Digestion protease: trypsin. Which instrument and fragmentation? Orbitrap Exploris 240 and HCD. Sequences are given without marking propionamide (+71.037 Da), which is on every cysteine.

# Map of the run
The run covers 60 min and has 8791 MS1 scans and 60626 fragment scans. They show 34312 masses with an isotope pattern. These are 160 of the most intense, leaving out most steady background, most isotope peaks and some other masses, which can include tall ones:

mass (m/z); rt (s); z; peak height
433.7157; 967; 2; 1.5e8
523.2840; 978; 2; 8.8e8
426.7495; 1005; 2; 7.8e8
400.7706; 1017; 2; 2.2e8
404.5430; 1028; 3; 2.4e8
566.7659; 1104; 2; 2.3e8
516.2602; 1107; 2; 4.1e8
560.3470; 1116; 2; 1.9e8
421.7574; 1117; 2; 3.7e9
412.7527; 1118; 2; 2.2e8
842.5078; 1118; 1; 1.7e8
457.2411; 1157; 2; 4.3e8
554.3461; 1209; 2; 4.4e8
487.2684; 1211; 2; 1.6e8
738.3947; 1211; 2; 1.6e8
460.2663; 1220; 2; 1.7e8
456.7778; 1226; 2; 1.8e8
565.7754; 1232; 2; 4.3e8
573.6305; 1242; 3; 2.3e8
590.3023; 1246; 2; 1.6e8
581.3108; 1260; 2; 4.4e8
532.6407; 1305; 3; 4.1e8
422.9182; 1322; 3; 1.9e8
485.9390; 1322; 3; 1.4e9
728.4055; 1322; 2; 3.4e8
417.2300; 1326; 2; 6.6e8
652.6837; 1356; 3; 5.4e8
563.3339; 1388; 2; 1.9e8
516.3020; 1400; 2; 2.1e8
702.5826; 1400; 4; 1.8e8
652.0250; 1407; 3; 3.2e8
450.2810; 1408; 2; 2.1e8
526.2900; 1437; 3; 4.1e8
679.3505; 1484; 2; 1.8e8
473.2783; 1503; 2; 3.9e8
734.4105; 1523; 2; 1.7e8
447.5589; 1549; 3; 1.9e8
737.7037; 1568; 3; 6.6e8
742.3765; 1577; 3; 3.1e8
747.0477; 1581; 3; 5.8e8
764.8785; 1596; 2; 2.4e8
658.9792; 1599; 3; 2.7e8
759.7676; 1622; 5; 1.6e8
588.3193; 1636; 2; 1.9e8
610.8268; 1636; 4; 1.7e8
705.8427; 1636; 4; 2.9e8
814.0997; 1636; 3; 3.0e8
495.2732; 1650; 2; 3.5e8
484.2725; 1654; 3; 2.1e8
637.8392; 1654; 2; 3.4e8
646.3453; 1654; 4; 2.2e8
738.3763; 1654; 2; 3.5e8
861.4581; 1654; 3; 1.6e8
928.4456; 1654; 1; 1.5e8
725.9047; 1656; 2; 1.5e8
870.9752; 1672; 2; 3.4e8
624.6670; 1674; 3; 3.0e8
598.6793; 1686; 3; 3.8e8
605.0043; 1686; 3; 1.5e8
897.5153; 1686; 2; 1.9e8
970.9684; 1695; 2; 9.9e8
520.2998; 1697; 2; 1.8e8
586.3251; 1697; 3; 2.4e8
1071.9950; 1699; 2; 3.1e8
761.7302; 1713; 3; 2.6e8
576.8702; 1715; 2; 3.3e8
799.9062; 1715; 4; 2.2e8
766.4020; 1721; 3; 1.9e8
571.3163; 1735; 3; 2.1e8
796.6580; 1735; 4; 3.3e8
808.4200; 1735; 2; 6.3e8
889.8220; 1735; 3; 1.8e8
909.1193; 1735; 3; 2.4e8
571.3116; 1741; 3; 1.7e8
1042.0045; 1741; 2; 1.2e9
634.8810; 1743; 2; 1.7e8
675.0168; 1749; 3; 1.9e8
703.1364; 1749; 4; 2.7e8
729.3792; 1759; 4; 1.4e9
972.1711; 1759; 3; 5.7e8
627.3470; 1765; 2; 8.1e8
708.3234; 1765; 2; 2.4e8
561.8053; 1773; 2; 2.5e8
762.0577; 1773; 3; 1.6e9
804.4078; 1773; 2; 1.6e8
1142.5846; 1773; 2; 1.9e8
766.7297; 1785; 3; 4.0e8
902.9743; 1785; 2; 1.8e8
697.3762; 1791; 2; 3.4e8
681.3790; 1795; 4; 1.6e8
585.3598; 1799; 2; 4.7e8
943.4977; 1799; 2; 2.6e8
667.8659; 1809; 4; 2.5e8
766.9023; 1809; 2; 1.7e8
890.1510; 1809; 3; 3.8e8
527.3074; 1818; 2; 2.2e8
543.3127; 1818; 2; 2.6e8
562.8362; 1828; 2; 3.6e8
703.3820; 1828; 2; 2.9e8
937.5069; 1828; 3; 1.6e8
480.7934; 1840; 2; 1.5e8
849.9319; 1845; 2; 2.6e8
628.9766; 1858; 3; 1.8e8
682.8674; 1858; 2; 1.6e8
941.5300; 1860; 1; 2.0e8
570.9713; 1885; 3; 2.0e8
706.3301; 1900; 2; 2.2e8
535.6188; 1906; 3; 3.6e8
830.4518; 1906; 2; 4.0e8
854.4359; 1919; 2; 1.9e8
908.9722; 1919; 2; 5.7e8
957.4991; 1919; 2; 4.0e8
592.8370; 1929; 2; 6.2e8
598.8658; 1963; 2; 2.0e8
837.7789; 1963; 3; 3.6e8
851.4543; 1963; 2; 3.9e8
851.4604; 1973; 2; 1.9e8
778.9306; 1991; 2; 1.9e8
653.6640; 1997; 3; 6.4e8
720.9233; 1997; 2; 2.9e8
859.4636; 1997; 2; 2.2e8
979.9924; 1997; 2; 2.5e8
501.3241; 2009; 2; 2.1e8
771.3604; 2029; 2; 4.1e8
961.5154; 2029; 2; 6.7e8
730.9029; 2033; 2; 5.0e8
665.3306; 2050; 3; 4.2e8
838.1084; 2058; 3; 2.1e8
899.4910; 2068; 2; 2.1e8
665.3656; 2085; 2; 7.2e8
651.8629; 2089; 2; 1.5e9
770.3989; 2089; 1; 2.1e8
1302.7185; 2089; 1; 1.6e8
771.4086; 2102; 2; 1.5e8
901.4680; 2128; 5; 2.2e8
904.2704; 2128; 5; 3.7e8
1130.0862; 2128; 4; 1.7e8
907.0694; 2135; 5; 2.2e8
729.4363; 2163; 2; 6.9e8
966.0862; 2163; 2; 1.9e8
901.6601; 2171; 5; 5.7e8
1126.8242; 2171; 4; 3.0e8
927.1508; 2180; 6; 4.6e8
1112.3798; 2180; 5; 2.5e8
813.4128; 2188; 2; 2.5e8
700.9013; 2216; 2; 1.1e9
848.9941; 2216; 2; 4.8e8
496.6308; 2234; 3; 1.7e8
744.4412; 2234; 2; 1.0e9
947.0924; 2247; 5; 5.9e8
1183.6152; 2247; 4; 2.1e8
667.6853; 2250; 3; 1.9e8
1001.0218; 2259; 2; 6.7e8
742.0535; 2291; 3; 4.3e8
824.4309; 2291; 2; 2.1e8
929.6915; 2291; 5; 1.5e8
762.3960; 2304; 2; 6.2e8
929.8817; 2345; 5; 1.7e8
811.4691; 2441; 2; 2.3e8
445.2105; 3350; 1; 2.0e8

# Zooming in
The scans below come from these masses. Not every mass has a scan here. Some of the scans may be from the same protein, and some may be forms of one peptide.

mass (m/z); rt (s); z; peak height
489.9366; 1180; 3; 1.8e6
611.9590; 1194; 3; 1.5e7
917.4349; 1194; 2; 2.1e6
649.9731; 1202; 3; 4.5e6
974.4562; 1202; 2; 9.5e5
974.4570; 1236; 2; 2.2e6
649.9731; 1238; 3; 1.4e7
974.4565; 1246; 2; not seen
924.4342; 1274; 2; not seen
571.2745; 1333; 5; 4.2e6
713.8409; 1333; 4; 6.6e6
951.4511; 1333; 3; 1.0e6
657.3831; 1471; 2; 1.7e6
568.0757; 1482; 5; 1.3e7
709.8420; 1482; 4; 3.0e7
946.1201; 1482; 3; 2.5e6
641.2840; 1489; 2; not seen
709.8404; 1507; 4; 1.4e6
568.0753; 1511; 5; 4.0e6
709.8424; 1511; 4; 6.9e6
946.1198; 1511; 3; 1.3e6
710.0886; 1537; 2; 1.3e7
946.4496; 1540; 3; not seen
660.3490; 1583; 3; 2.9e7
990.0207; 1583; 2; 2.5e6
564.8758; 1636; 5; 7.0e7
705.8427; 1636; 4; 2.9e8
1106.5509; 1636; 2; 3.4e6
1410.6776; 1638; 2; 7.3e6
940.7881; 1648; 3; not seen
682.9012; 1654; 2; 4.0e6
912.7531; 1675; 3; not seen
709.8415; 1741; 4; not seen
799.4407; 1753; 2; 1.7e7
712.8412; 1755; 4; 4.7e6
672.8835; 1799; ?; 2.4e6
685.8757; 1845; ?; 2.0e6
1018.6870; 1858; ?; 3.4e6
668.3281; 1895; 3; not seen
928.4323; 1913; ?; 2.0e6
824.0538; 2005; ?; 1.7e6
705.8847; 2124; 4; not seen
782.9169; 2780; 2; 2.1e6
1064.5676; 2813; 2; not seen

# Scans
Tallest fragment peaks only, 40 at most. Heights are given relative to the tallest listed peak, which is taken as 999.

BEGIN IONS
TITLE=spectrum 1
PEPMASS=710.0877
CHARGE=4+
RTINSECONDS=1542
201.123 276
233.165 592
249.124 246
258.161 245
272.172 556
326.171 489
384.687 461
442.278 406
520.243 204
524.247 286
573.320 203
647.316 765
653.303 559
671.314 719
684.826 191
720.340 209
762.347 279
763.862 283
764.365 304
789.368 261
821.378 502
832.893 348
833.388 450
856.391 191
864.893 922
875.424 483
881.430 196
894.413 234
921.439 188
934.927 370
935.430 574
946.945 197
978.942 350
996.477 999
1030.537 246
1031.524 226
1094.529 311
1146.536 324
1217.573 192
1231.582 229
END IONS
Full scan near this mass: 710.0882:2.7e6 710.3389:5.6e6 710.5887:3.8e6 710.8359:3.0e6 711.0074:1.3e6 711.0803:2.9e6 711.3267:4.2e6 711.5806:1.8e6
Assignment: GDIHTFPLDLSN[+0.9840]SAHHSLSSM[+15.9949]MAVPR, probability 0.90; or GDIHTFPLDLSN[+0.9840]SAHHSLSSMM[+15.9949]AVPR, probability 0.05
The doubt is over which residue is modified.
Assignments under the best match: 272.17 y2 | 442.28 y4 | 573.32 y5 | 720.34 y6 | 894.41 y8 | 1094.53 y10 | 1231.58 y11 | 684.83 y12^2+ | 763.86 y14^2+ | 821.38 y15^2+ | 864.89 y16^2+ | 921.44 y17^2+ | 978.94 y18^2+ | 524.25 b5 | 671.31 b6 | 384.69 b7^2+ | 996.48 b9 | 789.37 y7-18 | 1030.54 y10-64 | 832.89 y16-64^2+ | 856.39 y16-17^2+ | 946.95 y18-64^2+ | 653.30 b6-18 | 647.32 b12-18^2+ | 201.12 LS internal | 249.12 TF internal | 326.17 PLD internal | 764.37 y14^2+ isotope | 833.39 y16-64^2+ isotope

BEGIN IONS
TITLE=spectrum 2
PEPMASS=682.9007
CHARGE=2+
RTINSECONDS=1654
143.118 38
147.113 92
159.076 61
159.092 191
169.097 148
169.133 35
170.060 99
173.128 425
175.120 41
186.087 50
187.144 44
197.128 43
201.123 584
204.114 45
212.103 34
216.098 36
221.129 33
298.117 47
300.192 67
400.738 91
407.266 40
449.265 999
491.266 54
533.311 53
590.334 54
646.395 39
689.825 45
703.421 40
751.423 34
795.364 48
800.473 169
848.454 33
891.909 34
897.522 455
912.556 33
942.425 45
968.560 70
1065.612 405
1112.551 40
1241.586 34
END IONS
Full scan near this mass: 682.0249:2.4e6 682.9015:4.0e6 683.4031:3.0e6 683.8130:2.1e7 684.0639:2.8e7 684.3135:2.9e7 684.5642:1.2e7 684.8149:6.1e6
Assignment: SIVPAPPLVACVK, probability 0.99
Assignments: 147.11 y1 | 491.27 y4 | 590.33 y5 | 703.42 y6 | 800.47 y7 | 400.74 y7^2+ | 897.52 y8 | 449.27 y8^2+ | 968.56 y9 | 1065.61 y10 | 533.31 y10^2+ | 201.12 b2 | 300.19 b3 | 173.13 a2 | 169.10 PA internal | 169.13 VP-28 internal | 197.13 VP internal | 407.27 PPLV internal

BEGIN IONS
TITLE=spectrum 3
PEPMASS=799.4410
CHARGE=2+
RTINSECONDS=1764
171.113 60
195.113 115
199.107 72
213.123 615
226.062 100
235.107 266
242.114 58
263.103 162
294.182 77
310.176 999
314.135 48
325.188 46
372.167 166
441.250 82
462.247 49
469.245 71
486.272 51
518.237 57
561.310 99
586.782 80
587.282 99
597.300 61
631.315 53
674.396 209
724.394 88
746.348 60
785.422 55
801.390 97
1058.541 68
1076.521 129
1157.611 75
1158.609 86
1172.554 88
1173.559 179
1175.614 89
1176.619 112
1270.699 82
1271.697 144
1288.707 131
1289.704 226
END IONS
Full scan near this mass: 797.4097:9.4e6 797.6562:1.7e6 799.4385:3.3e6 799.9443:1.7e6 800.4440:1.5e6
Assignment: EPLFQPQVHVLPPP, probability 0.60
Assignments: 213.12 y2 | 310.18 y3 | 1175.61 b10 | 1288.71 b11 | 195.11 y2-18 | 469.25 b4-18 | 597.30 b5-18 | 1058.54 b9-18 | 1157.61 b10-18 | 1158.61 b10-17 | 1270.70 b11-18 | 1271.70 b11-17 | 199.11 a2 | 325.19 PQV internal | 462.25 PQVH internal | 486.27 PLFQ internal | 674.40 PQVHVL internal | 1176.62 b10 isotope

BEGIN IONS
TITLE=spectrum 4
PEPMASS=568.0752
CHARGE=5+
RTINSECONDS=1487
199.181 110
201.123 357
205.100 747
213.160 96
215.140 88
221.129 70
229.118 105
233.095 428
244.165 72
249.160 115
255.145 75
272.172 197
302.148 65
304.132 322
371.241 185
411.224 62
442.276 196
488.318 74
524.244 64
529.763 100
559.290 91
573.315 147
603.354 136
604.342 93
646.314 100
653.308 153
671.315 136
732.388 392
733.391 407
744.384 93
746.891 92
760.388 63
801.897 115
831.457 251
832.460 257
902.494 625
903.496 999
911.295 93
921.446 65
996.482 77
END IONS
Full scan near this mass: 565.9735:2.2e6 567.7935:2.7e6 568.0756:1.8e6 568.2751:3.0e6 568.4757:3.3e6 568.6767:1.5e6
Compared with scan 1, this peptide measures about 0.98 Da lighter. Shared peaks include that scan's b5, b6, b9, y2, y4 and y5.
Assignment: GDIHTFPLDLSNSAHHSLSSM[+15.9949]MAVPR, probability 0.85
Assignments: 272.17 y2 | 371.24 y3 | 442.28 y4 | 573.32 y5 | 524.24 b5 | 671.32 b6 | 996.48 b9 | 255.15 y2-17 | 653.31 b6-18

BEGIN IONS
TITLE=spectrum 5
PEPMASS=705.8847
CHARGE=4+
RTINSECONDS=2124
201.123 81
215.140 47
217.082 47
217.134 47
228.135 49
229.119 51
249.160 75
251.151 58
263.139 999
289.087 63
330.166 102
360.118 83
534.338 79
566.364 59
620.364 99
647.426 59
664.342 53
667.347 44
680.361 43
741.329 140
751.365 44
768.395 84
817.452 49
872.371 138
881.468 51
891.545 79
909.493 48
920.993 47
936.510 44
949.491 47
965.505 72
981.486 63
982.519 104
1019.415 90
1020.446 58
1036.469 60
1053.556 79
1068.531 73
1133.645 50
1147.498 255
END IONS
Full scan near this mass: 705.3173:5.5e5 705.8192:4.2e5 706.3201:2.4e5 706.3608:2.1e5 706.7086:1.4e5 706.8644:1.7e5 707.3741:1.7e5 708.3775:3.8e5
Assignment: GPQPAHLTFPLDYHLNQPFIFVLR, probability 0.60
Assignments: 534.34 y4 | 647.43 y5 | 891.55 y7 | 1133.65 y9 | 936.51 y15^2+ | 949.49 b9

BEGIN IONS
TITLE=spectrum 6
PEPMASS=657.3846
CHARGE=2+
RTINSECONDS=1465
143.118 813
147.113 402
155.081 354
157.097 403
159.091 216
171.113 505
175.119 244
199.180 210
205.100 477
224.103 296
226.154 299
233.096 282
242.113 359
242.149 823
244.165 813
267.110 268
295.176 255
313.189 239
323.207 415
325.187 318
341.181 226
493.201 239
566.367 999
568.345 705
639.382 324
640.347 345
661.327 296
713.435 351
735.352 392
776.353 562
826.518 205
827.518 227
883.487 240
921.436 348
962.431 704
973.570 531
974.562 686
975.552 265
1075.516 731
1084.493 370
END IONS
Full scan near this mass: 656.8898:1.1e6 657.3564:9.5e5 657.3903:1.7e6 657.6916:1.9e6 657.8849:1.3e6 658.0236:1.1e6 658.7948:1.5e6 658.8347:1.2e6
Assignment: GPSVFIFPPKPK, probability 0.95; or GPSVFLFPPKPK, probability 0.05
I/L variants: identical fragment masses.
Assignments under the best match: 147.11 y1 | 244.17 y2 | 566.37 y5 | 713.44 y6 | 826.52 y7 | 155.08 b2 | 242.11 b3 | 341.18 b4 | 226.15 y2-18 | 224.10 b3-18 | 313.19 a4 | 323.21 PPK internal

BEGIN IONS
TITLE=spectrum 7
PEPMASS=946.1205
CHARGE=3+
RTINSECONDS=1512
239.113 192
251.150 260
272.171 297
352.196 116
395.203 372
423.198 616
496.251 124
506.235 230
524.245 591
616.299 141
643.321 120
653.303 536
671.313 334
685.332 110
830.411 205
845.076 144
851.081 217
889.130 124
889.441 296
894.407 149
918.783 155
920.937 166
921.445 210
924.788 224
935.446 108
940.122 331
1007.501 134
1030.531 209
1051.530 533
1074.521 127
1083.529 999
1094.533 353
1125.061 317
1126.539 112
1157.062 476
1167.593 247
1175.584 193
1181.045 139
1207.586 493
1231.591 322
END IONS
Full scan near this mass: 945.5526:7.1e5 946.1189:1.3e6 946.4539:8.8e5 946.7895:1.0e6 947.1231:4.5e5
Assignment: GDIHTFPLDLSNSAHHSLSSM[+15.9949]MAVPR, probability 0.45; or GDIHTFPLDLSNSAHHSLSSMM[+15.9949]AVPR, probability 0.40
The doubt is over which residue is modified.
Assignments under the best match: 272.17 y2 | 894.41 y8 | 1007.50 y9 | 1094.53 y10 | 1231.59 y11 | 616.30 y11^2+ | 920.94 y17^2+ | 1083.53 y20^2+ | 1157.06 y21^2+ | 1207.59 y22^2+ | 851.08 y23^3+ | 423.20 b4 | 524.25 b5 | 671.31 b6 | 1030.53 y10-64 | 1167.59 y11-64 | 1051.53 y20-64^2+ | 1074.52 y20-18^2+ | 1125.06 y21-64^2+ | 1175.58 y22-64^2+ | 506.24 b5-18 | 653.30 b6-18 | 395.20 a4 | 496.25 a5 | 643.32 a6 | 924.79 p-64^3+ | 940.12 p-18^3+ | 239.11 HT internal | 251.15 IH internal | 352.20 IHT internal | 921.45 y17^2+ isotope

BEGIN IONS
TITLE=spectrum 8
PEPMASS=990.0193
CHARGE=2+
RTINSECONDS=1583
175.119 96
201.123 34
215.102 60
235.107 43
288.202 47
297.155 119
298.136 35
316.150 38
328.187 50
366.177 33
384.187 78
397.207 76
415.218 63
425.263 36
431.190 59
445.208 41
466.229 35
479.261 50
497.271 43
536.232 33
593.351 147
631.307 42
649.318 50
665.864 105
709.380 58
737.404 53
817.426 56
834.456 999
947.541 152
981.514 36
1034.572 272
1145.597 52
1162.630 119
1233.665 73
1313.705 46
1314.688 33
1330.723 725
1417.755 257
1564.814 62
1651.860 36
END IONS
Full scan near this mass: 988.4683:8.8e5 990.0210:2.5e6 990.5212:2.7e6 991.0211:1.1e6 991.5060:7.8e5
Assignment: VDLSFSPAQSLPGSPAHLR, probability 0.99
Assignments: 175.12 y1 | 288.20 y2 | 425.26 y3 | 593.35 y5 | 737.40 y7 | 834.46 y8 | 947.54 y9 | 1034.57 y10 | 1162.63 y11 | 1233.67 y12 | 1330.72 y13 | 665.86 y13^2+ | 1417.76 y14 | 709.38 y14^2+ | 1564.81 y15 | 1651.86 y16 | 215.10 b2 | 328.19 b3 | 415.22 b4 | 649.32 b6 | 817.43 y8-17 | 1313.71 y13-17 | 397.21 b4-18 | 631.31 b6-18 | 981.51 p-17^2+ | 201.12 LS internal | 235.11 SF internal | 297.16 PAQ internal | 316.15 DLS internal | 384.19 SPAQ internal | 497.27 PAQSL internal

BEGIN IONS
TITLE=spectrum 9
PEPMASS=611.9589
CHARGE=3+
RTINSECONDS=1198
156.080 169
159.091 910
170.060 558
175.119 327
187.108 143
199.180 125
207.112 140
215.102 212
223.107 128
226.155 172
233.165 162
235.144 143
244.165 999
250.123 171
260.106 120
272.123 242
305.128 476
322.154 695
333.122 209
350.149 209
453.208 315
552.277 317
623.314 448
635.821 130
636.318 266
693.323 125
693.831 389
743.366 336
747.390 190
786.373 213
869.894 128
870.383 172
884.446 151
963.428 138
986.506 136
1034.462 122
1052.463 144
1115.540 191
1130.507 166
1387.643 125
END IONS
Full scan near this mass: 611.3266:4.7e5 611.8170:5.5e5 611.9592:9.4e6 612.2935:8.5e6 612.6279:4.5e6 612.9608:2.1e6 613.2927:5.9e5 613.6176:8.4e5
Assignment: WYVDGVETHTATTEPK, probability 0.90
Assignments: 244.17 y2 | 187.11 y3^2+ | 747.39 y7 | 884.45 y8 | 635.82 y12^2+ | 693.32 y13^2+ | 350.15 b2 | 226.16 y2-18 | 322.15 a2 | 272.12 VDG internal | 159.09 immonium W

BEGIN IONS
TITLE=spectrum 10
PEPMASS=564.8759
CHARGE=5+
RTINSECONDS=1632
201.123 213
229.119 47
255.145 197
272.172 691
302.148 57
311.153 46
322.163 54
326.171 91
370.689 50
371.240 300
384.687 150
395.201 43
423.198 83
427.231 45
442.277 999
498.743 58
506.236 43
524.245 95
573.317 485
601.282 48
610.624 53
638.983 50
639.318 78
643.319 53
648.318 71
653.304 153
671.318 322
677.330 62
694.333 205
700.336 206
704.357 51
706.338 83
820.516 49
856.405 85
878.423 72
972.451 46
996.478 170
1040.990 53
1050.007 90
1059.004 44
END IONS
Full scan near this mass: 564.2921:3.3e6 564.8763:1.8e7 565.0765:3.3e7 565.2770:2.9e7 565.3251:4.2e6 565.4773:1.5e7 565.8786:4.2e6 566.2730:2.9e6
Compared with scan 4, this peptide measures about 16.00 Da lighter. Shared peaks include scan 4's b5, b6, b9, y2, y3, y4 and y5.
Assignment: GDIHTFPLDLSNSAHHSLSSMMAVPR, probability 0.99
Assignments: 272.17 y2 | 371.24 y3 | 442.28 y4 | 573.32 y5 | 704.36 y6 | 878.42 y8 | 856.41 y16^2+ | 423.20 b4 | 524.25 b5 | 671.32 b6 | 384.69 b7^2+ | 996.48 b9 | 498.74 b9^2+ | 610.62 b17^3+ | 648.32 b18^3+ | 677.33 b19^3+ | 1059.00 b20^2+ | 706.34 b20^3+ | 255.15 y2-17 | 506.24 b5-18 | 653.30 b6-18 | 1050.01 b20-18^2+ | 395.20 a4 | 643.32 a6 | 201.12 LS internal | 229.12 DI internal | 326.17 PLD internal

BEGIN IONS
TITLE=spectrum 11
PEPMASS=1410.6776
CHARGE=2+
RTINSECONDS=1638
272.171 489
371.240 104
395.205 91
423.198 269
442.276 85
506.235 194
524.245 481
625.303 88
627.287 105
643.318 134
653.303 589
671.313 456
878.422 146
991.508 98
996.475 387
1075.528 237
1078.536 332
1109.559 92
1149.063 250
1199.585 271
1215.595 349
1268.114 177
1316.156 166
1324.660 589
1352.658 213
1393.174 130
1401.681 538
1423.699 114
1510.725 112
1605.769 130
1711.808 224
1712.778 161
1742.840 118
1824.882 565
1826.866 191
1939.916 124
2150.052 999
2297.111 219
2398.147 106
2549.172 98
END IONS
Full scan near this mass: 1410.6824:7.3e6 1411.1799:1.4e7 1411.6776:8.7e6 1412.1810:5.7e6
The same neutral mass as scan 10, in a different charge state and at about the same time. Shared peaks include that scan's b4, b5, b6, b9, y2, y3, y4 and y8.
Assignment: GDIHTFPLDLSNSAHHSLSSMMAVPR, probability 0.99
Assignments: 272.17 y2 | 371.24 y3 | 442.28 y4 | 878.42 y8 | 991.51 y9 | 1078.54 y10 | 1215.60 y11 | 1352.66 y12 | 1423.70 y13 | 1510.73 y14 | 1711.81 y16 | 1824.88 y17 | 1939.92 y18 | 2150.05 y20 | 1075.53 y20^2+ | 2297.11 y21 | 1149.06 y21^2+ | 2398.15 y22 | 1199.59 y22^2+ | 1268.11 y23^2+ | 1324.66 y24^2+ | 423.20 b4 | 524.25 b5 | 671.31 b6 | 996.48 b9 | 1109.56 b10 | 1605.77 b15 | 1742.84 b16 | 2549.17 b24 | 1316.16 y24-17^2+ | 506.24 b5-18 | 653.30 b6-18 | 395.21 a4 | 643.32 a6 | 1401.68 p-18^2+

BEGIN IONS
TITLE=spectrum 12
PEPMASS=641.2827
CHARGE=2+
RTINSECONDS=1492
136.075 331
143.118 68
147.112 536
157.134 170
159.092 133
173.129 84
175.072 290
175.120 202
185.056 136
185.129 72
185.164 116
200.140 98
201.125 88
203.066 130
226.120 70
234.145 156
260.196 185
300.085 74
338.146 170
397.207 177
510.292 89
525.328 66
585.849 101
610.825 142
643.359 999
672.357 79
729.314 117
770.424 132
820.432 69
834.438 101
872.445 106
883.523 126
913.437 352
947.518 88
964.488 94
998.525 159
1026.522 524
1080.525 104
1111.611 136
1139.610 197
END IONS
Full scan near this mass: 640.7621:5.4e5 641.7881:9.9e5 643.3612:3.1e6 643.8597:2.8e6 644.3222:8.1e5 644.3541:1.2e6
Assignment: DSDGSYFLYSK, probability 0.95; or DSDGSYFIYSK, probability 0.05
I/L variants: identical fragment masses.
Assignments under the best match: 147.11 y1 | 234.15 y2 | 397.21 y3 | 510.29 y4 | 203.07 b2 | 185.06 b2-18 | 300.09 b3-18 | 175.07 a2 | 136.08 immonium Y

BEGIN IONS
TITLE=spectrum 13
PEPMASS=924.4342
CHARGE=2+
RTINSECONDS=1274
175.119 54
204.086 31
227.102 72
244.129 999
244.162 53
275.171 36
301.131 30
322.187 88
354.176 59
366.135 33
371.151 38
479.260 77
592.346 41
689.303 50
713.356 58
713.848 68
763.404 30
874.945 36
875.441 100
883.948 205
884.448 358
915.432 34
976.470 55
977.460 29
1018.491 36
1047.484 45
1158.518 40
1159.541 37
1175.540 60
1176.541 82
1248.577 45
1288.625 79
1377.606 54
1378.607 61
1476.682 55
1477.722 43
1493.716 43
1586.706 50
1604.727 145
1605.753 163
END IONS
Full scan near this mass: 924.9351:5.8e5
Assignment: DGKPVESGFTTEEVQPQ, probability 0.90
Assignments: 244.13 y2 | 713.36 b7 | 1018.49 b10 | 1248.58 b12 | 1377.61 b13 | 689.30 b13^2+ | 1476.68 b14 | 1604.73 b15 | 227.10 y2-17 | 354.18 y3-18 | 479.26 b5-18 | 1586.71 b15-18 | 915.43 p-18^2+ | 1378.61 b13 isotope

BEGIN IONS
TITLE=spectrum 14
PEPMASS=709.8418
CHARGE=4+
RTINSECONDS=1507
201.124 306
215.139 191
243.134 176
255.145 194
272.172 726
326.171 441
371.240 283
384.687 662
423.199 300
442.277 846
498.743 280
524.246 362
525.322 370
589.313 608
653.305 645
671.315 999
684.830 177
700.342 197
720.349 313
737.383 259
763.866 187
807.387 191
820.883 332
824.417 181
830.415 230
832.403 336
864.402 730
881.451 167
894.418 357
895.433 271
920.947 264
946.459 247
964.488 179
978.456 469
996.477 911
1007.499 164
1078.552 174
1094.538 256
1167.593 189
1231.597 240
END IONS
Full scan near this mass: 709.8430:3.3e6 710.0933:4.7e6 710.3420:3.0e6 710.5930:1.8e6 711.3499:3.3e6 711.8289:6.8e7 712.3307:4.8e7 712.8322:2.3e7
The same neutral mass as scan 4, at another charge and at about the same time. A modification may sit on another residue here, which would move the fragments between the two sites. Recurring here: that scan's b5, b6, b9, y2, y3 and y4.
Assignment: GDIHTFPLDLSNSAHHSLSSMM[+15.9949]AVPR, probability 0.95
Assignments: 272.17 y2 | 371.24 y3 | 442.28 y4 | 589.31 y5 | 720.35 y6 | 807.39 y7 | 894.42 y8 | 1007.50 y9 | 1094.54 y10 | 1231.60 y11 | 684.83 y12^2+ | 763.87 y14^2+ | 820.88 y15^2+ | 864.40 y16^2+ | 920.95 y17^2+ | 978.46 y18^2+ | 423.20 b4 | 524.25 b5 | 671.32 b6 | 384.69 b7^2+ | 881.45 b8 | 996.48 b9 | 498.74 b9^2+ | 255.15 y2-17 | 830.42 y8-64 | 1167.59 y11-64 | 832.40 y16-64^2+ | 946.46 y18-64^2+ | 653.31 b6-18 | 201.12 LS internal | 326.17 PLD internal

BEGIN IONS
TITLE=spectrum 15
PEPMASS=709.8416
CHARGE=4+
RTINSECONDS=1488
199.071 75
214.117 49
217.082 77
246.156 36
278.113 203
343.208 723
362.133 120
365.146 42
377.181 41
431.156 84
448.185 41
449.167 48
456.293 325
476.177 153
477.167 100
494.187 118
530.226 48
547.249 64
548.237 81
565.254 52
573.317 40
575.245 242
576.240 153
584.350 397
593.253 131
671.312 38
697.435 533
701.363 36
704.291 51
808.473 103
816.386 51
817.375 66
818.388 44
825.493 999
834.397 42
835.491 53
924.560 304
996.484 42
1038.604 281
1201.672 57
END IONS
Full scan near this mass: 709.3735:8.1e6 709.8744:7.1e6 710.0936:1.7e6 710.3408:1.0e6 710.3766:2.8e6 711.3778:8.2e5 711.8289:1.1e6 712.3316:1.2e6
Assignment: GDIHTFPLDLSNSAHHSLSSM[+15.9949]MAVPR, probability 0.45; or GDIHTFPLDLSNSAHHSLSSMM[+15.9949]AVPR, probability 0.10
The doubt is over which residue is modified.
Assignments under the best match: 573.32 y5 | 671.31 b6 | 996.48 b9
Probably mixed in: ESYNVQLQLPAR (2+, m/z 709.37): 217.08 b2 | 246.16 y2 | 343.21 y3 | 456.29 y4 | 494.19 b4 | 584.35 y5 | 593.25 b5 | 697.44 y6 | 825.49 y7 | 834.40 b7 | 924.56 y8 | 1038.60 y9 | 1201.67 y10

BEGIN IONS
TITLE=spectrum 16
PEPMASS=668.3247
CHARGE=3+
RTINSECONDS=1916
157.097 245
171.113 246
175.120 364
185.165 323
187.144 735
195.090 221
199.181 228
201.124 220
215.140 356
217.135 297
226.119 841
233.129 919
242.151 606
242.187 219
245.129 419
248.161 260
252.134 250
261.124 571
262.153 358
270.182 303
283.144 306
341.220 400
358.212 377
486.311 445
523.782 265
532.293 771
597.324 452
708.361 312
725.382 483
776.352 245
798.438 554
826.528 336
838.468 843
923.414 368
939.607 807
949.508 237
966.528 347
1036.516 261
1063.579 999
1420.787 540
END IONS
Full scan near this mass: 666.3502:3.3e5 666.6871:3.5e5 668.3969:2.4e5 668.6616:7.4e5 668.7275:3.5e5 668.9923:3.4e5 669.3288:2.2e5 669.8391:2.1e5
Assignment: PYFYGPELLFHAEEYK, probability 0.65
Assignments: 776.35 y6 | 923.41 y7 | 1036.52 y8 | 261.12 b2 | 233.13 a2

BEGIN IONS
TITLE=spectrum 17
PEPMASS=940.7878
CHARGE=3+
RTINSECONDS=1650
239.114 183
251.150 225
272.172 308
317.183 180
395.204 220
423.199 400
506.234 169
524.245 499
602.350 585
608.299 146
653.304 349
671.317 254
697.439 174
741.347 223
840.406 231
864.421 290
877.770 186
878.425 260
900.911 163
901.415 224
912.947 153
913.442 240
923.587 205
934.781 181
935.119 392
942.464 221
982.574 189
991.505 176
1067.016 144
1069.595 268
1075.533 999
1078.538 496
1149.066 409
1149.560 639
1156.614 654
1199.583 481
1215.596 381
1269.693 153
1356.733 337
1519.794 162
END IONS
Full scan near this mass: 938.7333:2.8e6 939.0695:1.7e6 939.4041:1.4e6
Same neutral mass as scan 11, in a different charge state and at about the same time. Shared peaks include scan 11's y2, y8, y9, y10, y11, y20^2+, y21^2+ and y22^2+.
Assignment: GDIHTFPLDLSNSAHHSLSSMMAVPR, probability 0.90
Assignments: 272.17 y2 | 878.43 y8 | 991.51 y9 | 1078.54 y10 | 1215.60 y11 | 608.30 y11^2+ | 912.95 y17^2+ | 1075.53 y20^2+ | 1149.07 y21^2+ | 1199.58 y22^2+ | 423.20 b4 | 524.25 b5 | 671.32 b6 | 1067.02 y20-17^2+ | 506.23 b5-18 | 653.30 b6-18 | 395.20 a4 | 934.78 p-18^3+ | 935.12 p-17^3+ | 239.11 HT internal | 251.15 IH internal | 913.44 y17^2+ isotope | 1149.56 y21^2+ isotope

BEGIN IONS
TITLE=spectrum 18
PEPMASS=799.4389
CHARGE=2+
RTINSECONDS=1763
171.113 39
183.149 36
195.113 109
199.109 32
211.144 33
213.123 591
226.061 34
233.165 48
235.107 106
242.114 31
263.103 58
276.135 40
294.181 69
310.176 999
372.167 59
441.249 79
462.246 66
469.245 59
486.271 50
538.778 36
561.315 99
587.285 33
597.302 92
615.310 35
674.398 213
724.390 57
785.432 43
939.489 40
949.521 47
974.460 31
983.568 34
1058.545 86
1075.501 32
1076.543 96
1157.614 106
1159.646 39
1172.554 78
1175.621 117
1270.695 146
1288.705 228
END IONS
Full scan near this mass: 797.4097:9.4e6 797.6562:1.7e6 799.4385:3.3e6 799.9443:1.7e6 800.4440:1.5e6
Assignment: EPLFQPQVHVLPPP, probability 0.90
Assignments: 213.12 y2 | 310.18 y3 | 983.57 y9 | 615.31 b5 | 939.49 b8 | 1076.54 b9 | 538.78 b9^2+ | 1175.62 b10 | 1288.71 b11 | 195.11 y2-18 | 469.25 b4-18 | 597.30 b5-18 | 1058.55 b9-18 | 1157.61 b10-18 | 1270.70 b11-18 | 199.11 a2 | 183.15 PL-28 internal | 211.14 PL internal | 276.14 FQ internal | 462.25 PQVH internal | 486.27 PLFQ internal | 561.32 PQVHV internal | 674.40 PQVHVL internal

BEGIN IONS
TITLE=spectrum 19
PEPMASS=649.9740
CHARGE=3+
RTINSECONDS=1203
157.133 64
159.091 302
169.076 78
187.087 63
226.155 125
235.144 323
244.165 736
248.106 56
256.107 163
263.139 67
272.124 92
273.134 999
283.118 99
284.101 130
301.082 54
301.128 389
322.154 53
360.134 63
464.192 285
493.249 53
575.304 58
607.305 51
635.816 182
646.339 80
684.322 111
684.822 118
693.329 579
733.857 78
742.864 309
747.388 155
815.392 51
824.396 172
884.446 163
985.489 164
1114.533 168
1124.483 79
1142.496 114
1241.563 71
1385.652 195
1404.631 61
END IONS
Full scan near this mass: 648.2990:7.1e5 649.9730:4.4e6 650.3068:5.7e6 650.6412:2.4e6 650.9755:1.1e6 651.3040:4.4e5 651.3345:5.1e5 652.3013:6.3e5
Against scan 9, this peptide measures about 114.05 Da heavier. The peaks in common include scan 9's y2, y7, y8, y12^2+ and y13^2+. Shifted by that mass: that scan's b2 to 464.19 (b3 here).
Assignment: NWYVDGVETHTATTEPK, probability 0.99
Assignments: 244.17 y2 | 575.30 y5 | 646.34 y6 | 747.39 y7 | 884.45 y8 | 985.49 y9 | 493.25 y9^2+ | 1114.53 y10 | 607.31 y11^2+ | 635.82 y12^2+ | 1385.65 y13 | 693.33 y13^2+ | 742.86 y14^2+ | 824.40 y15^2+ | 301.13 b2 | 464.19 b3 | 226.16 y2-18 | 684.32 y13-18^2+ | 684.82 y13-17^2+ | 733.86 y14-18^2+ | 815.39 y15-18^2+ | 283.12 b2-18 | 284.10 b2-17 | 273.13 a2 | 235.14 YV-28 internal | 263.14 YV internal | 272.12 VDG internal | 159.09 immonium W

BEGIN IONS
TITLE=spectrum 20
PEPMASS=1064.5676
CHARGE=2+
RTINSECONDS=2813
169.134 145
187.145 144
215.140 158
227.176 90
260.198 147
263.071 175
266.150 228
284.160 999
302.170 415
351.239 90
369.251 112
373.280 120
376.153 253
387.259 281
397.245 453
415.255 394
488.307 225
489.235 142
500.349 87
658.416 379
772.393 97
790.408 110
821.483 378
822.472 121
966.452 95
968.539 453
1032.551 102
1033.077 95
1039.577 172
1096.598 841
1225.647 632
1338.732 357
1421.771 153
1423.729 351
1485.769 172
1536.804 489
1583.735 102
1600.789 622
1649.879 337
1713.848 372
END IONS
Assignment: LSTIIDM[+15.9949]LEGAFYGLDLLK, probability 0.99
Assignments: 260.20 y2 | 373.28 y3 | 488.31 y4 | 658.42 y6 | 821.48 y7 | 968.54 y8 | 1039.58 y9 | 1096.60 y10 | 1225.65 y11 | 1338.73 y12 | 1485.77 y13 | 1600.79 y14 | 1713.85 y15 | 302.17 b3 | 415.26 b4 | 790.41 b7 | 1421.77 y13-64 | 1583.74 y14-17 | 1649.88 y15-64 | 284.16 b3-18 | 397.25 b4-18 | 772.39 b7-18 | 387.26 a4 | 187.15 TI-28 internal | 215.14 TI internal | 227.18 II internal | 263.07 DM[+15.9949] internal | 376.15 IDM[+15.9949] internal | 489.24 IIDM[+15.9949] internal

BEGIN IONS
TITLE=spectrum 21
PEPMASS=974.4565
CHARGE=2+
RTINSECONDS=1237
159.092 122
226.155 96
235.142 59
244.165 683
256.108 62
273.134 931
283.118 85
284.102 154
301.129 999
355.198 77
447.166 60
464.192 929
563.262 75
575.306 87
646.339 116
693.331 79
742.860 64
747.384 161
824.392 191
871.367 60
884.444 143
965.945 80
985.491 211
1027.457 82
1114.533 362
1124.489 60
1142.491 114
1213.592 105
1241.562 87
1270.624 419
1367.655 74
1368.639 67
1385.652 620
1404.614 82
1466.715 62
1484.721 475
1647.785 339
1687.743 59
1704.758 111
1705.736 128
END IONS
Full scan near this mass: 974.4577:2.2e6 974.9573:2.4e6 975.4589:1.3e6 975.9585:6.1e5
Same neutral mass as scan 19, in a different charge state. Recurring here: scan 19's y7, y8, y9, y10, y13, y13^2+, y14^2+ and y15^2+.
Assignment: NWYVDGVETHTATTEPK, probability 0.99
Assignments: 244.17 y2 | 575.31 y5 | 646.34 y6 | 747.38 y7 | 884.44 y8 | 985.49 y9 | 1114.53 y10 | 1213.59 y11 | 1270.62 y12 | 1385.65 y13 | 693.33 y13^2+ | 1484.72 y14 | 742.86 y14^2+ | 1647.79 y15 | 824.39 y15^2+ | 301.13 b2 | 464.19 b3 | 563.26 b4 | 1704.76 b15 | 226.16 y2-18 | 355.20 y3-18 | 1367.66 y13-18 | 1368.64 y13-17 | 1466.72 y14-18 | 283.12 b2-18 | 284.10 b2-17 | 447.17 b3-17 | 273.13 a2 | 965.95 p-17^2+ | 159.09 immonium W

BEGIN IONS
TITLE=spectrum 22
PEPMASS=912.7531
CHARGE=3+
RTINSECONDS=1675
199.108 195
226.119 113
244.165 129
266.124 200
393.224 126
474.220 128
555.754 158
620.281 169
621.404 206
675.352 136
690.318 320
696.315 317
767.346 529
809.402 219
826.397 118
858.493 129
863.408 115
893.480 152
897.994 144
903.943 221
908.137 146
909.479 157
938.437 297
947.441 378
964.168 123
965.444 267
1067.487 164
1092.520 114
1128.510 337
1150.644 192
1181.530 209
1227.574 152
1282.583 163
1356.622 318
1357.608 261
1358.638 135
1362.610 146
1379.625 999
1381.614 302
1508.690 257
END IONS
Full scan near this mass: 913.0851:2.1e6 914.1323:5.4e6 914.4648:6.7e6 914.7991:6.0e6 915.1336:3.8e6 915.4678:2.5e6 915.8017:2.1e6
Assignment: HQPQEFPTYVEPTNEEICEAFR selected as M+1, probability 0.99
Assignments: 393.22 y3 | 696.32 y5 | 809.40 y6 | 938.44 y7 | 1067.49 y8 | 1181.53 y9 | 1282.58 y10 | 1379.63 y11 | 690.32 y11^2+ | 1508.69 y12 | 266.12 b2 | 620.28 b5 | 767.35 b6 | 965.44 b8 | 1128.51 b9 | 1227.57 b10 | 1356.62 b11 | 1362.61 y11-17 | 947.44 b8-18 | 474.22 b8-18^2+ | 555.75 b9-18^2+ | 199.11 PT internal | 226.12 QP internal

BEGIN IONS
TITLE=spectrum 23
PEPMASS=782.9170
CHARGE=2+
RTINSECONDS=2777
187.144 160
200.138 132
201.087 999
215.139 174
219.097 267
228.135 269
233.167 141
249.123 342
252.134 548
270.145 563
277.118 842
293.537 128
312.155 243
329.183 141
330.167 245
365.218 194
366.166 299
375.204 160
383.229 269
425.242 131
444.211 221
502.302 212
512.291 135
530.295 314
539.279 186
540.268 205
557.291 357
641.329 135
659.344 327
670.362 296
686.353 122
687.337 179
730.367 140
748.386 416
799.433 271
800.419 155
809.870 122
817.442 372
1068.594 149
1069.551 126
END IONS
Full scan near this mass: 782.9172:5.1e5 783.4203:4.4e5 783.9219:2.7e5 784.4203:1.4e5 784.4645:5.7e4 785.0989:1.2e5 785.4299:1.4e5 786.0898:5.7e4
Assignment: IDTINLFPATLFEA, probability 0.90
Assignments: 219.10 y2 | 366.17 y3 | 748.39 y7 | 330.17 b3 | 557.29 b5 | 817.44 b7 | 201.09 y2-18 | 730.37 y7-18 | 312.16 b3-18 | 425.24 b4-18 | 539.28 b5-18 | 540.27 b5-17 | 799.43 b7-18 | 800.42 b7-17 | 1069.55 b10-17 | 187.14 TI-28 internal | 200.14 IN-28 internal | 215.14 TI internal | 228.14 IN internal | 249.12 FE-28 internal | 252.13 PAT-18 internal | 270.15 PAT internal | 277.12 FE internal | 329.18 TIN internal | 375.20 NLF internal | 383.23 PATL internal | 444.21 DTIN internal | 530.30 PATLF internal

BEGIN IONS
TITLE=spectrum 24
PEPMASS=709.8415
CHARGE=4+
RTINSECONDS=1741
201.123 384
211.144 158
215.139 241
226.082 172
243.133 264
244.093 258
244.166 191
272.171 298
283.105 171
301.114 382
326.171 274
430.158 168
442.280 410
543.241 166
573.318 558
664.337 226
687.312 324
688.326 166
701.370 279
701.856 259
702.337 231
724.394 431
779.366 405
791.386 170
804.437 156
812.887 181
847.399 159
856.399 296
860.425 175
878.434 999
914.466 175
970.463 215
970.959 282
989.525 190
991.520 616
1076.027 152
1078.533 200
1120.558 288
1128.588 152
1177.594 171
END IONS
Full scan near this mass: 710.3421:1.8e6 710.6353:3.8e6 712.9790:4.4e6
Assignment: GDIH[+15.9949]TFPLDLSNSAHHSLSSMMAVPR, probability 0.35
Assignments: 272.17 y2 | 442.28 y4 | 573.32 y5 | 791.39 y7 | 878.43 y8 | 991.52 y9 | 1078.53 y10 | 812.89 y15^2+ | 856.40 y16^2+ | 970.46 y18^2+ | 687.31 b6 | 860.43 y8-18 | 847.40 y16-18^2+ | 970.96 b18-18^2+ | 201.12 LS internal | 211.14 PL internal | 326.17 PLD internal

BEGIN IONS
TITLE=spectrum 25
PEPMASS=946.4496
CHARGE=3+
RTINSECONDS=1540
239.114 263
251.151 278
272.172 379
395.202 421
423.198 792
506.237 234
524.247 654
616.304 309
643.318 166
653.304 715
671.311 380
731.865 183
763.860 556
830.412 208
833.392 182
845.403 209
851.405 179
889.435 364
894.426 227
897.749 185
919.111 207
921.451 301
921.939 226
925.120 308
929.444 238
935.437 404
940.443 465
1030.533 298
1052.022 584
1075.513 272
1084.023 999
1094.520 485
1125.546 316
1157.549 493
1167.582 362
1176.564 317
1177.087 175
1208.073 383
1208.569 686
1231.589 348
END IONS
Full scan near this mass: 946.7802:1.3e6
Assignment: GDIHTFPLDLSN[+0.9840]SAHHSLSSM[+15.9949]MAVPR, probability 0.50; or GDIHTFPLDLSN[+0.9840]SAHHSLSSMM[+15.9949]AVPR, probability 0.40
The doubt is over which residue is modified.
Assignments under the best match: 272.17 y2 | 894.43 y8 | 1094.52 y10 | 1231.59 y11 | 616.30 y11^2+ | 763.86 y14^2+ | 921.45 y17^2+ | 1084.02 y20^2+ | 1157.55 y21^2+ | 1208.07 y22^2+ | 851.41 y23^3+ | 423.20 b4 | 524.25 b5 | 671.31 b6 | 1030.53 y10-64 | 731.87 y14-64^2+ | 889.44 y17-64^2+ | 1052.02 y20-64^2+ | 1075.51 y20-17^2+ | 1125.55 y21-64^2+ | 506.24 b5-18 | 653.30 b6-18 | 395.20 a4 | 643.32 a6 | 925.12 p-64^3+ | 940.44 p-18^3+ | 239.11 HT internal | 251.15 IH internal | 1208.57 y22^2+ isotope

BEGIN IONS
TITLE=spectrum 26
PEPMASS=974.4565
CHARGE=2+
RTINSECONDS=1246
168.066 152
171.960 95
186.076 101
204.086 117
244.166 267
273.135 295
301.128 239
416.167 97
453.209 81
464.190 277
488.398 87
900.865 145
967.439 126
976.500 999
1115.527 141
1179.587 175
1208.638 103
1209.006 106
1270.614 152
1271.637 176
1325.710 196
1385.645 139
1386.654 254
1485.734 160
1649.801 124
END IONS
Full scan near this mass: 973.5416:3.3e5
The same precursor as scan 21 and at about the same time. Shared peaks include that scan's b2, b3, y2, y12 and y13.
Assignment: NWYVDGVETHTATTEPK, probability 0.90
Assignments: 244.17 y2 | 1270.61 y12 | 1385.65 y13 | 301.13 b2 | 464.19 b3 | 273.14 a2

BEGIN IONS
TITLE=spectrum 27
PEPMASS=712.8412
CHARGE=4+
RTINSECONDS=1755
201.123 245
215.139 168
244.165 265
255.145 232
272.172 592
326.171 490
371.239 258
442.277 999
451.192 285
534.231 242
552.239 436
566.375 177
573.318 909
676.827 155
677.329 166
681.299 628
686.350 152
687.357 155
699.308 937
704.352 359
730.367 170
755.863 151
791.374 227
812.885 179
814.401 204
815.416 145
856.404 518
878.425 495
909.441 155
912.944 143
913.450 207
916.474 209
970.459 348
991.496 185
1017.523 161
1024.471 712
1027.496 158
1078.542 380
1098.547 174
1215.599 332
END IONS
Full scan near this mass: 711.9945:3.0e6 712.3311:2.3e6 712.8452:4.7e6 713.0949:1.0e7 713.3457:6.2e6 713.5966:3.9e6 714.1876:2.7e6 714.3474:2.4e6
Relative to scan 10, the neutral mass is about 27.99 Da heavier. Shared peaks include that scan's y2, y3, y4, y5, y6, y8 and y16^2+. Shifted by that mass: that scan's b4 to 451.19, b5 to 552.24, b6 to 699.31, b9 to 1024.47.
Assignment: [+27.9949]-GDIHTFPLDLSNSAHHSLSSMMAVPR, probability 0.85
Assignments: 272.17 y2 | 371.24 y3 | 442.28 y4 | 573.32 y5 | 704.35 y6 | 878.43 y8 | 991.50 y9 | 1078.54 y10 | 1215.60 y11 | 676.83 y12^2+ | 755.86 y14^2+ | 812.89 y15^2+ | 856.40 y16^2+ | 912.94 y17^2+ | 970.46 y18^2+ | 451.19 b4 | 552.24 b5 | 699.31 b6 | 909.44 b8 | 1024.47 b9 | 255.15 y2-17 | 534.23 b5-18 | 681.30 b6-18 | 201.12 LS internal | 326.17 PLD internal | 677.33 y12^2+ isotope | 913.45 y17^2+ isotope

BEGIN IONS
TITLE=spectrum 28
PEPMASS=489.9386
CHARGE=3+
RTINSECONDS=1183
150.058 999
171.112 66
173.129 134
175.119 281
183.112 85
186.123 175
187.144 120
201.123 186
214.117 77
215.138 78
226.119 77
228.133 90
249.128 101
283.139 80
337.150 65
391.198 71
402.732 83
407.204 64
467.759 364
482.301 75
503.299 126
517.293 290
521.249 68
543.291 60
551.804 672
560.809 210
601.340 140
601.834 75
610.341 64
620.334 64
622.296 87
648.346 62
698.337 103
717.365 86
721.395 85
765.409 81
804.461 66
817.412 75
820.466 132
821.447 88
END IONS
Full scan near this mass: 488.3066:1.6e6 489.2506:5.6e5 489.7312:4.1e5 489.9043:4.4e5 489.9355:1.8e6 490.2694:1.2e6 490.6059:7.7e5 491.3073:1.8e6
Assignment: LSGKPTHVNVSVVM, probability 0.99
Assignments: 150.06 y1 | 249.13 y2 | 201.12 b2 | 721.40 b7 | 820.47 b8 | 467.76 b9^2+ | 517.29 b10^2+ | 560.81 b11^2+ | 610.34 b12^2+ | 183.11 b2-18 | 551.80 b11-18^2+ | 601.34 b12-18^2+ | 601.83 b12-17^2+ | 173.13 a2 | 186.12 GK internal | 214.12 VN internal | 648.35 PTHVNV internal

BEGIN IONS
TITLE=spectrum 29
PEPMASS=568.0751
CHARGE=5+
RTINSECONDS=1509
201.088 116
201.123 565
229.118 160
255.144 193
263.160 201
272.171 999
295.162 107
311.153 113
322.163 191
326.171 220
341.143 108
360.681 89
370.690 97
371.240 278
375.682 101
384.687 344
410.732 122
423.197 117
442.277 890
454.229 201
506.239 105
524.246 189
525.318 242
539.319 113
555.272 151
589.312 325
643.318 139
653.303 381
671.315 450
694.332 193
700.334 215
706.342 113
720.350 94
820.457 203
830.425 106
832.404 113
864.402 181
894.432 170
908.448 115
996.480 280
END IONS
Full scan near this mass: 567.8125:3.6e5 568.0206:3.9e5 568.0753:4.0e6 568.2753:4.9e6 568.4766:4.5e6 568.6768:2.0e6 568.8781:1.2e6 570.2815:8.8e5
Same precursor as scan 4 and at about the same time. A modification may sit on another residue here, which would move the fragments between the two sites. Recurring here: that scan's b5, b6, b9, y2, y3 and y4.
Assignment: GDIHTFPLDLSNSAHHSLSSMM[+15.9949]AVPR, probability 0.85
Assignments: 272.17 y2 | 371.24 y3 | 442.28 y4 | 589.31 y5 | 295.16 y5^2+ | 720.35 y6 | 360.68 y6^2+ | 864.40 y16^2+ | 423.20 b4 | 524.25 b5 | 671.32 b6 | 384.69 b7^2+ | 996.48 b9 | 706.34 b20^3+ | 255.14 y2-17 | 525.32 y5-64 | 263.16 y5-64^2+ | 830.43 y8-64 | 832.40 y16-64^2+ | 506.24 b5-18 | 653.30 b6-18 | 375.68 b7-18^2+ | 643.32 a6 | 555.27 p-64^5+ | 201.12 LS internal | 229.12 DI internal | 326.17 PLD internal

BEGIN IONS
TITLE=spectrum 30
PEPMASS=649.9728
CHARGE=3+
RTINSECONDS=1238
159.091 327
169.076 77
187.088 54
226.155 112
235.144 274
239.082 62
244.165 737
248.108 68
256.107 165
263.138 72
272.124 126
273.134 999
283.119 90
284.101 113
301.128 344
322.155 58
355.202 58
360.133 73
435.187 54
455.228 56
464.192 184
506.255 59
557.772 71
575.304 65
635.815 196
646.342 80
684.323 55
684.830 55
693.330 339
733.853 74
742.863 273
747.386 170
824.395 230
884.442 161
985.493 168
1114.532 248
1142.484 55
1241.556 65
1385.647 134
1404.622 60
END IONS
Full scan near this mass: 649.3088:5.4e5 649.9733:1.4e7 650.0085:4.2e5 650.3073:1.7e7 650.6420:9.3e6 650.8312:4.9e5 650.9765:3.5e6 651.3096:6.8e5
The same neutral mass as scan 21, in a different charge state and at about the same time. The peaks in common include that scan's y7, y8, y9, y10, y13, y13^2+, y14^2+ and y15^2+.
Assignment: NWYVDGVETHTATTEPK, probability 0.99
Assignments: 244.17 y2 | 575.30 y5 | 646.34 y6 | 747.39 y7 | 884.44 y8 | 985.49 y9 | 1114.53 y10 | 557.77 y10^2+ | 635.82 y12^2+ | 1385.65 y13 | 693.33 y13^2+ | 742.86 y14^2+ | 824.40 y15^2+ | 301.13 b2 | 464.19 b3 | 226.16 y2-18 | 684.32 y13-18^2+ | 733.85 y14-18^2+ | 283.12 b2-18 | 284.10 b2-17 | 273.13 a2 | 235.14 YV-28 internal | 263.14 YV internal | 272.12 VDG internal | 435.19 YVDG internal | 159.09 immonium W | 684.83 y13-18^2+ isotope

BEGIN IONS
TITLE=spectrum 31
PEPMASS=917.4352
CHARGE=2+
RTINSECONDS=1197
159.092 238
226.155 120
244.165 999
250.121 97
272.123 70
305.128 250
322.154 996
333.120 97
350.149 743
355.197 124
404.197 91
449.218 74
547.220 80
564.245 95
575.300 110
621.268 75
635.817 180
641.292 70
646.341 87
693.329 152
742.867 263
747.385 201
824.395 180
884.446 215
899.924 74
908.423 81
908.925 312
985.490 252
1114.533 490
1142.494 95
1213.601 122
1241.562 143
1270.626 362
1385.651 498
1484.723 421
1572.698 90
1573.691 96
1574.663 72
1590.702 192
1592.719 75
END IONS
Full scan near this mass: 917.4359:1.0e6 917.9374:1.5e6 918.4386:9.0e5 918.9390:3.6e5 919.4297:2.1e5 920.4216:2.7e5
The same neutral mass as scan 9, in a different charge state and at about the same time. The peaks in common include that scan's b2, y2, y7, y8, y12^2+ and y13^2+.
Assignment: WYVDGVETHTATTEPK, probability 0.99
Assignments: 244.17 y2 | 575.30 y5 | 646.34 y6 | 747.39 y7 | 884.45 y8 | 985.49 y9 | 1114.53 y10 | 1213.60 y11 | 1270.63 y12 | 635.82 y12^2+ | 1385.65 y13 | 693.33 y13^2+ | 1484.72 y14 | 742.87 y14^2+ | 824.40 y15^2+ | 350.15 b2 | 449.22 b3 | 564.25 b4 | 621.27 b5 | 1590.70 b14 | 226.16 y2-18 | 355.20 y3-18 | 1241.56 b11-18 | 1572.70 b14-18 | 322.15 a2 | 908.42 p-18^2+ | 908.93 p-17^2+ | 272.12 VDG internal | 159.09 immonium W | 1573.69 b14-18 isotope

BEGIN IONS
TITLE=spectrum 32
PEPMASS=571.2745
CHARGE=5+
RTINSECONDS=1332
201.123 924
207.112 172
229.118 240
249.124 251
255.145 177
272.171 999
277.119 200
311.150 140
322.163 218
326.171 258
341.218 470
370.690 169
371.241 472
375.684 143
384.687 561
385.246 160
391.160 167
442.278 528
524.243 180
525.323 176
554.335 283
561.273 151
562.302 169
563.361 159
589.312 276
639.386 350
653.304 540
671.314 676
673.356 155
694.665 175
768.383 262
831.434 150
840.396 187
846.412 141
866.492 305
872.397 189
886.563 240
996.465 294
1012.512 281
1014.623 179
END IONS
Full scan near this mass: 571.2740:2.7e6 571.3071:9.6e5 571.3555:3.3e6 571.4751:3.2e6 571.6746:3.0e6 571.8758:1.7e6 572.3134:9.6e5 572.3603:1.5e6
Against scan 4, the neutral mass is about 16.00 Da heavier. Recurring here: that scan's b5, b6, y2, y3 and y4. Shifted by that mass: scan 4's y5 to 589.31.
Assignment: GDIHTFPLDLSNSAHHSLSSM[+15.9949]M[+15.9949]AVPR, probability 0.90
Assignments: 272.17 y2 | 371.24 y3 | 442.28 y4 | 589.31 y5 | 872.40 y16^2+ | 524.24 b5 | 671.31 b6 | 384.69 b7^2+ | 255.15 y2-17 | 846.41 y8-64 | 840.40 y16-64^2+ | 653.30 b6-18 | 375.68 b7-18^2+ | 201.12 LS internal | 229.12 DI internal | 249.12 TF internal | 326.17 PLD internal

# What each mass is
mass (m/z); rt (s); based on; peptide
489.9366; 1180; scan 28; LSGKPTHVNVSVVM
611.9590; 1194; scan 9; WYVDGVETHTATTEPK
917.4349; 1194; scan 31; WYVDGVETHTATTEPK
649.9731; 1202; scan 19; NWYVDGVETHTATTEPK
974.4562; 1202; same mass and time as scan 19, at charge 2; NWYVDGVETHTATTEPK
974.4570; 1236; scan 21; NWYVDGVETHTATTEPK
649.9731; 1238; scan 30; NWYVDGVETHTATTEPK
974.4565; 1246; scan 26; NWYVDGVETHTATTEPK
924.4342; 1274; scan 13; DGKPVESGFTTEEVQPQ
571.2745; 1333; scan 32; GDIHTFPLDLSNSAHHSLSSM[+15.9949]M[+15.9949]AVPR
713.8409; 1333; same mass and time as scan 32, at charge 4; GDIHTFPLDLSNSAHHSLSSM[+15.9949]M[+15.9949]AVPR
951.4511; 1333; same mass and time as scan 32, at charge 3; GDIHTFPLDLSNSAHHSLSSM[+15.9949]M[+15.9949]AVPR
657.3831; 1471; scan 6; GPSVFIFPPKPK
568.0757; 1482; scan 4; GDIHTFPLDLSNSAHHSLSSM[+15.9949]MAVPR
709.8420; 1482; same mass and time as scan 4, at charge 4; GDIHTFPLDLSNSAHHSLSSM[+15.9949]MAVPR
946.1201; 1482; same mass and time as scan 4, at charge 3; GDIHTFPLDLSNSAHHSLSSM[+15.9949]MAVPR
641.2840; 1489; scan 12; DSDGSYFLYSK
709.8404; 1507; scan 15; GDIHTFPLDLSNSAHHSLSSM[+15.9949]MAVPR (only a guess)
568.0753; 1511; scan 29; GDIHTFPLDLSNSAHHSLSSMM[+15.9949]AVPR
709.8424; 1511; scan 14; GDIHTFPLDLSNSAHHSLSSMM[+15.9949]AVPR
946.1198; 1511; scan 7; GDIHTFPLDLSNSAHHSLSSM[+15.9949]MAVPR (site uncertain)
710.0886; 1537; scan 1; GDIHTFPLDLSN[+0.9840]SAHHSLSSM[+15.9949]MAVPR (site uncertain)
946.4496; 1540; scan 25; GDIHTFPLDLSN[+0.9840]SAHHSLSSM[+15.9949]MAVPR (site uncertain)
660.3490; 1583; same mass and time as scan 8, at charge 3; VDLSFSPAQSLPGSPAHLR
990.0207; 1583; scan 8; VDLSFSPAQSLPGSPAHLR
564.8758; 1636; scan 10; GDIHTFPLDLSNSAHHSLSSMMAVPR
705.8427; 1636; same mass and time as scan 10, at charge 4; GDIHTFPLDLSNSAHHSLSSMMAVPR
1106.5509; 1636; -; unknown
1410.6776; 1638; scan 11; GDIHTFPLDLSNSAHHSLSSMMAVPR
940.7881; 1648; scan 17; GDIHTFPLDLSNSAHHSLSSMMAVPR
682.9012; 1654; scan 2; SIVPAPPLVACVK
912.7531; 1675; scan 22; HQPQEFPTYVEPTNEEICEAFR selected as M+1
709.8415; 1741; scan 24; GDIH[+15.9949]TFPLDLSNSAHHSLSSMMAVPR (only a guess)
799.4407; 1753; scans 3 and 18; EPLFQPQVHVLPPP
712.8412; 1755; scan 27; [+27.9949]-GDIHTFPLDLSNSAHHSLSSMMAVPR
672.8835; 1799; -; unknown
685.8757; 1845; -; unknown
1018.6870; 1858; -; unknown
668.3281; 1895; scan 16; PYFYGPELLFHAEEYK (uncertain)
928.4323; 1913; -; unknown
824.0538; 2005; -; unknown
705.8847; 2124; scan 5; GPQPAHLTFPLDYHLNQPFIFVLR (uncertain)
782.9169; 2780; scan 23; IDTINLFPATLFEA
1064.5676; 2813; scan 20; LSTIIDM[+15.9949]LEGAFYGLDLLK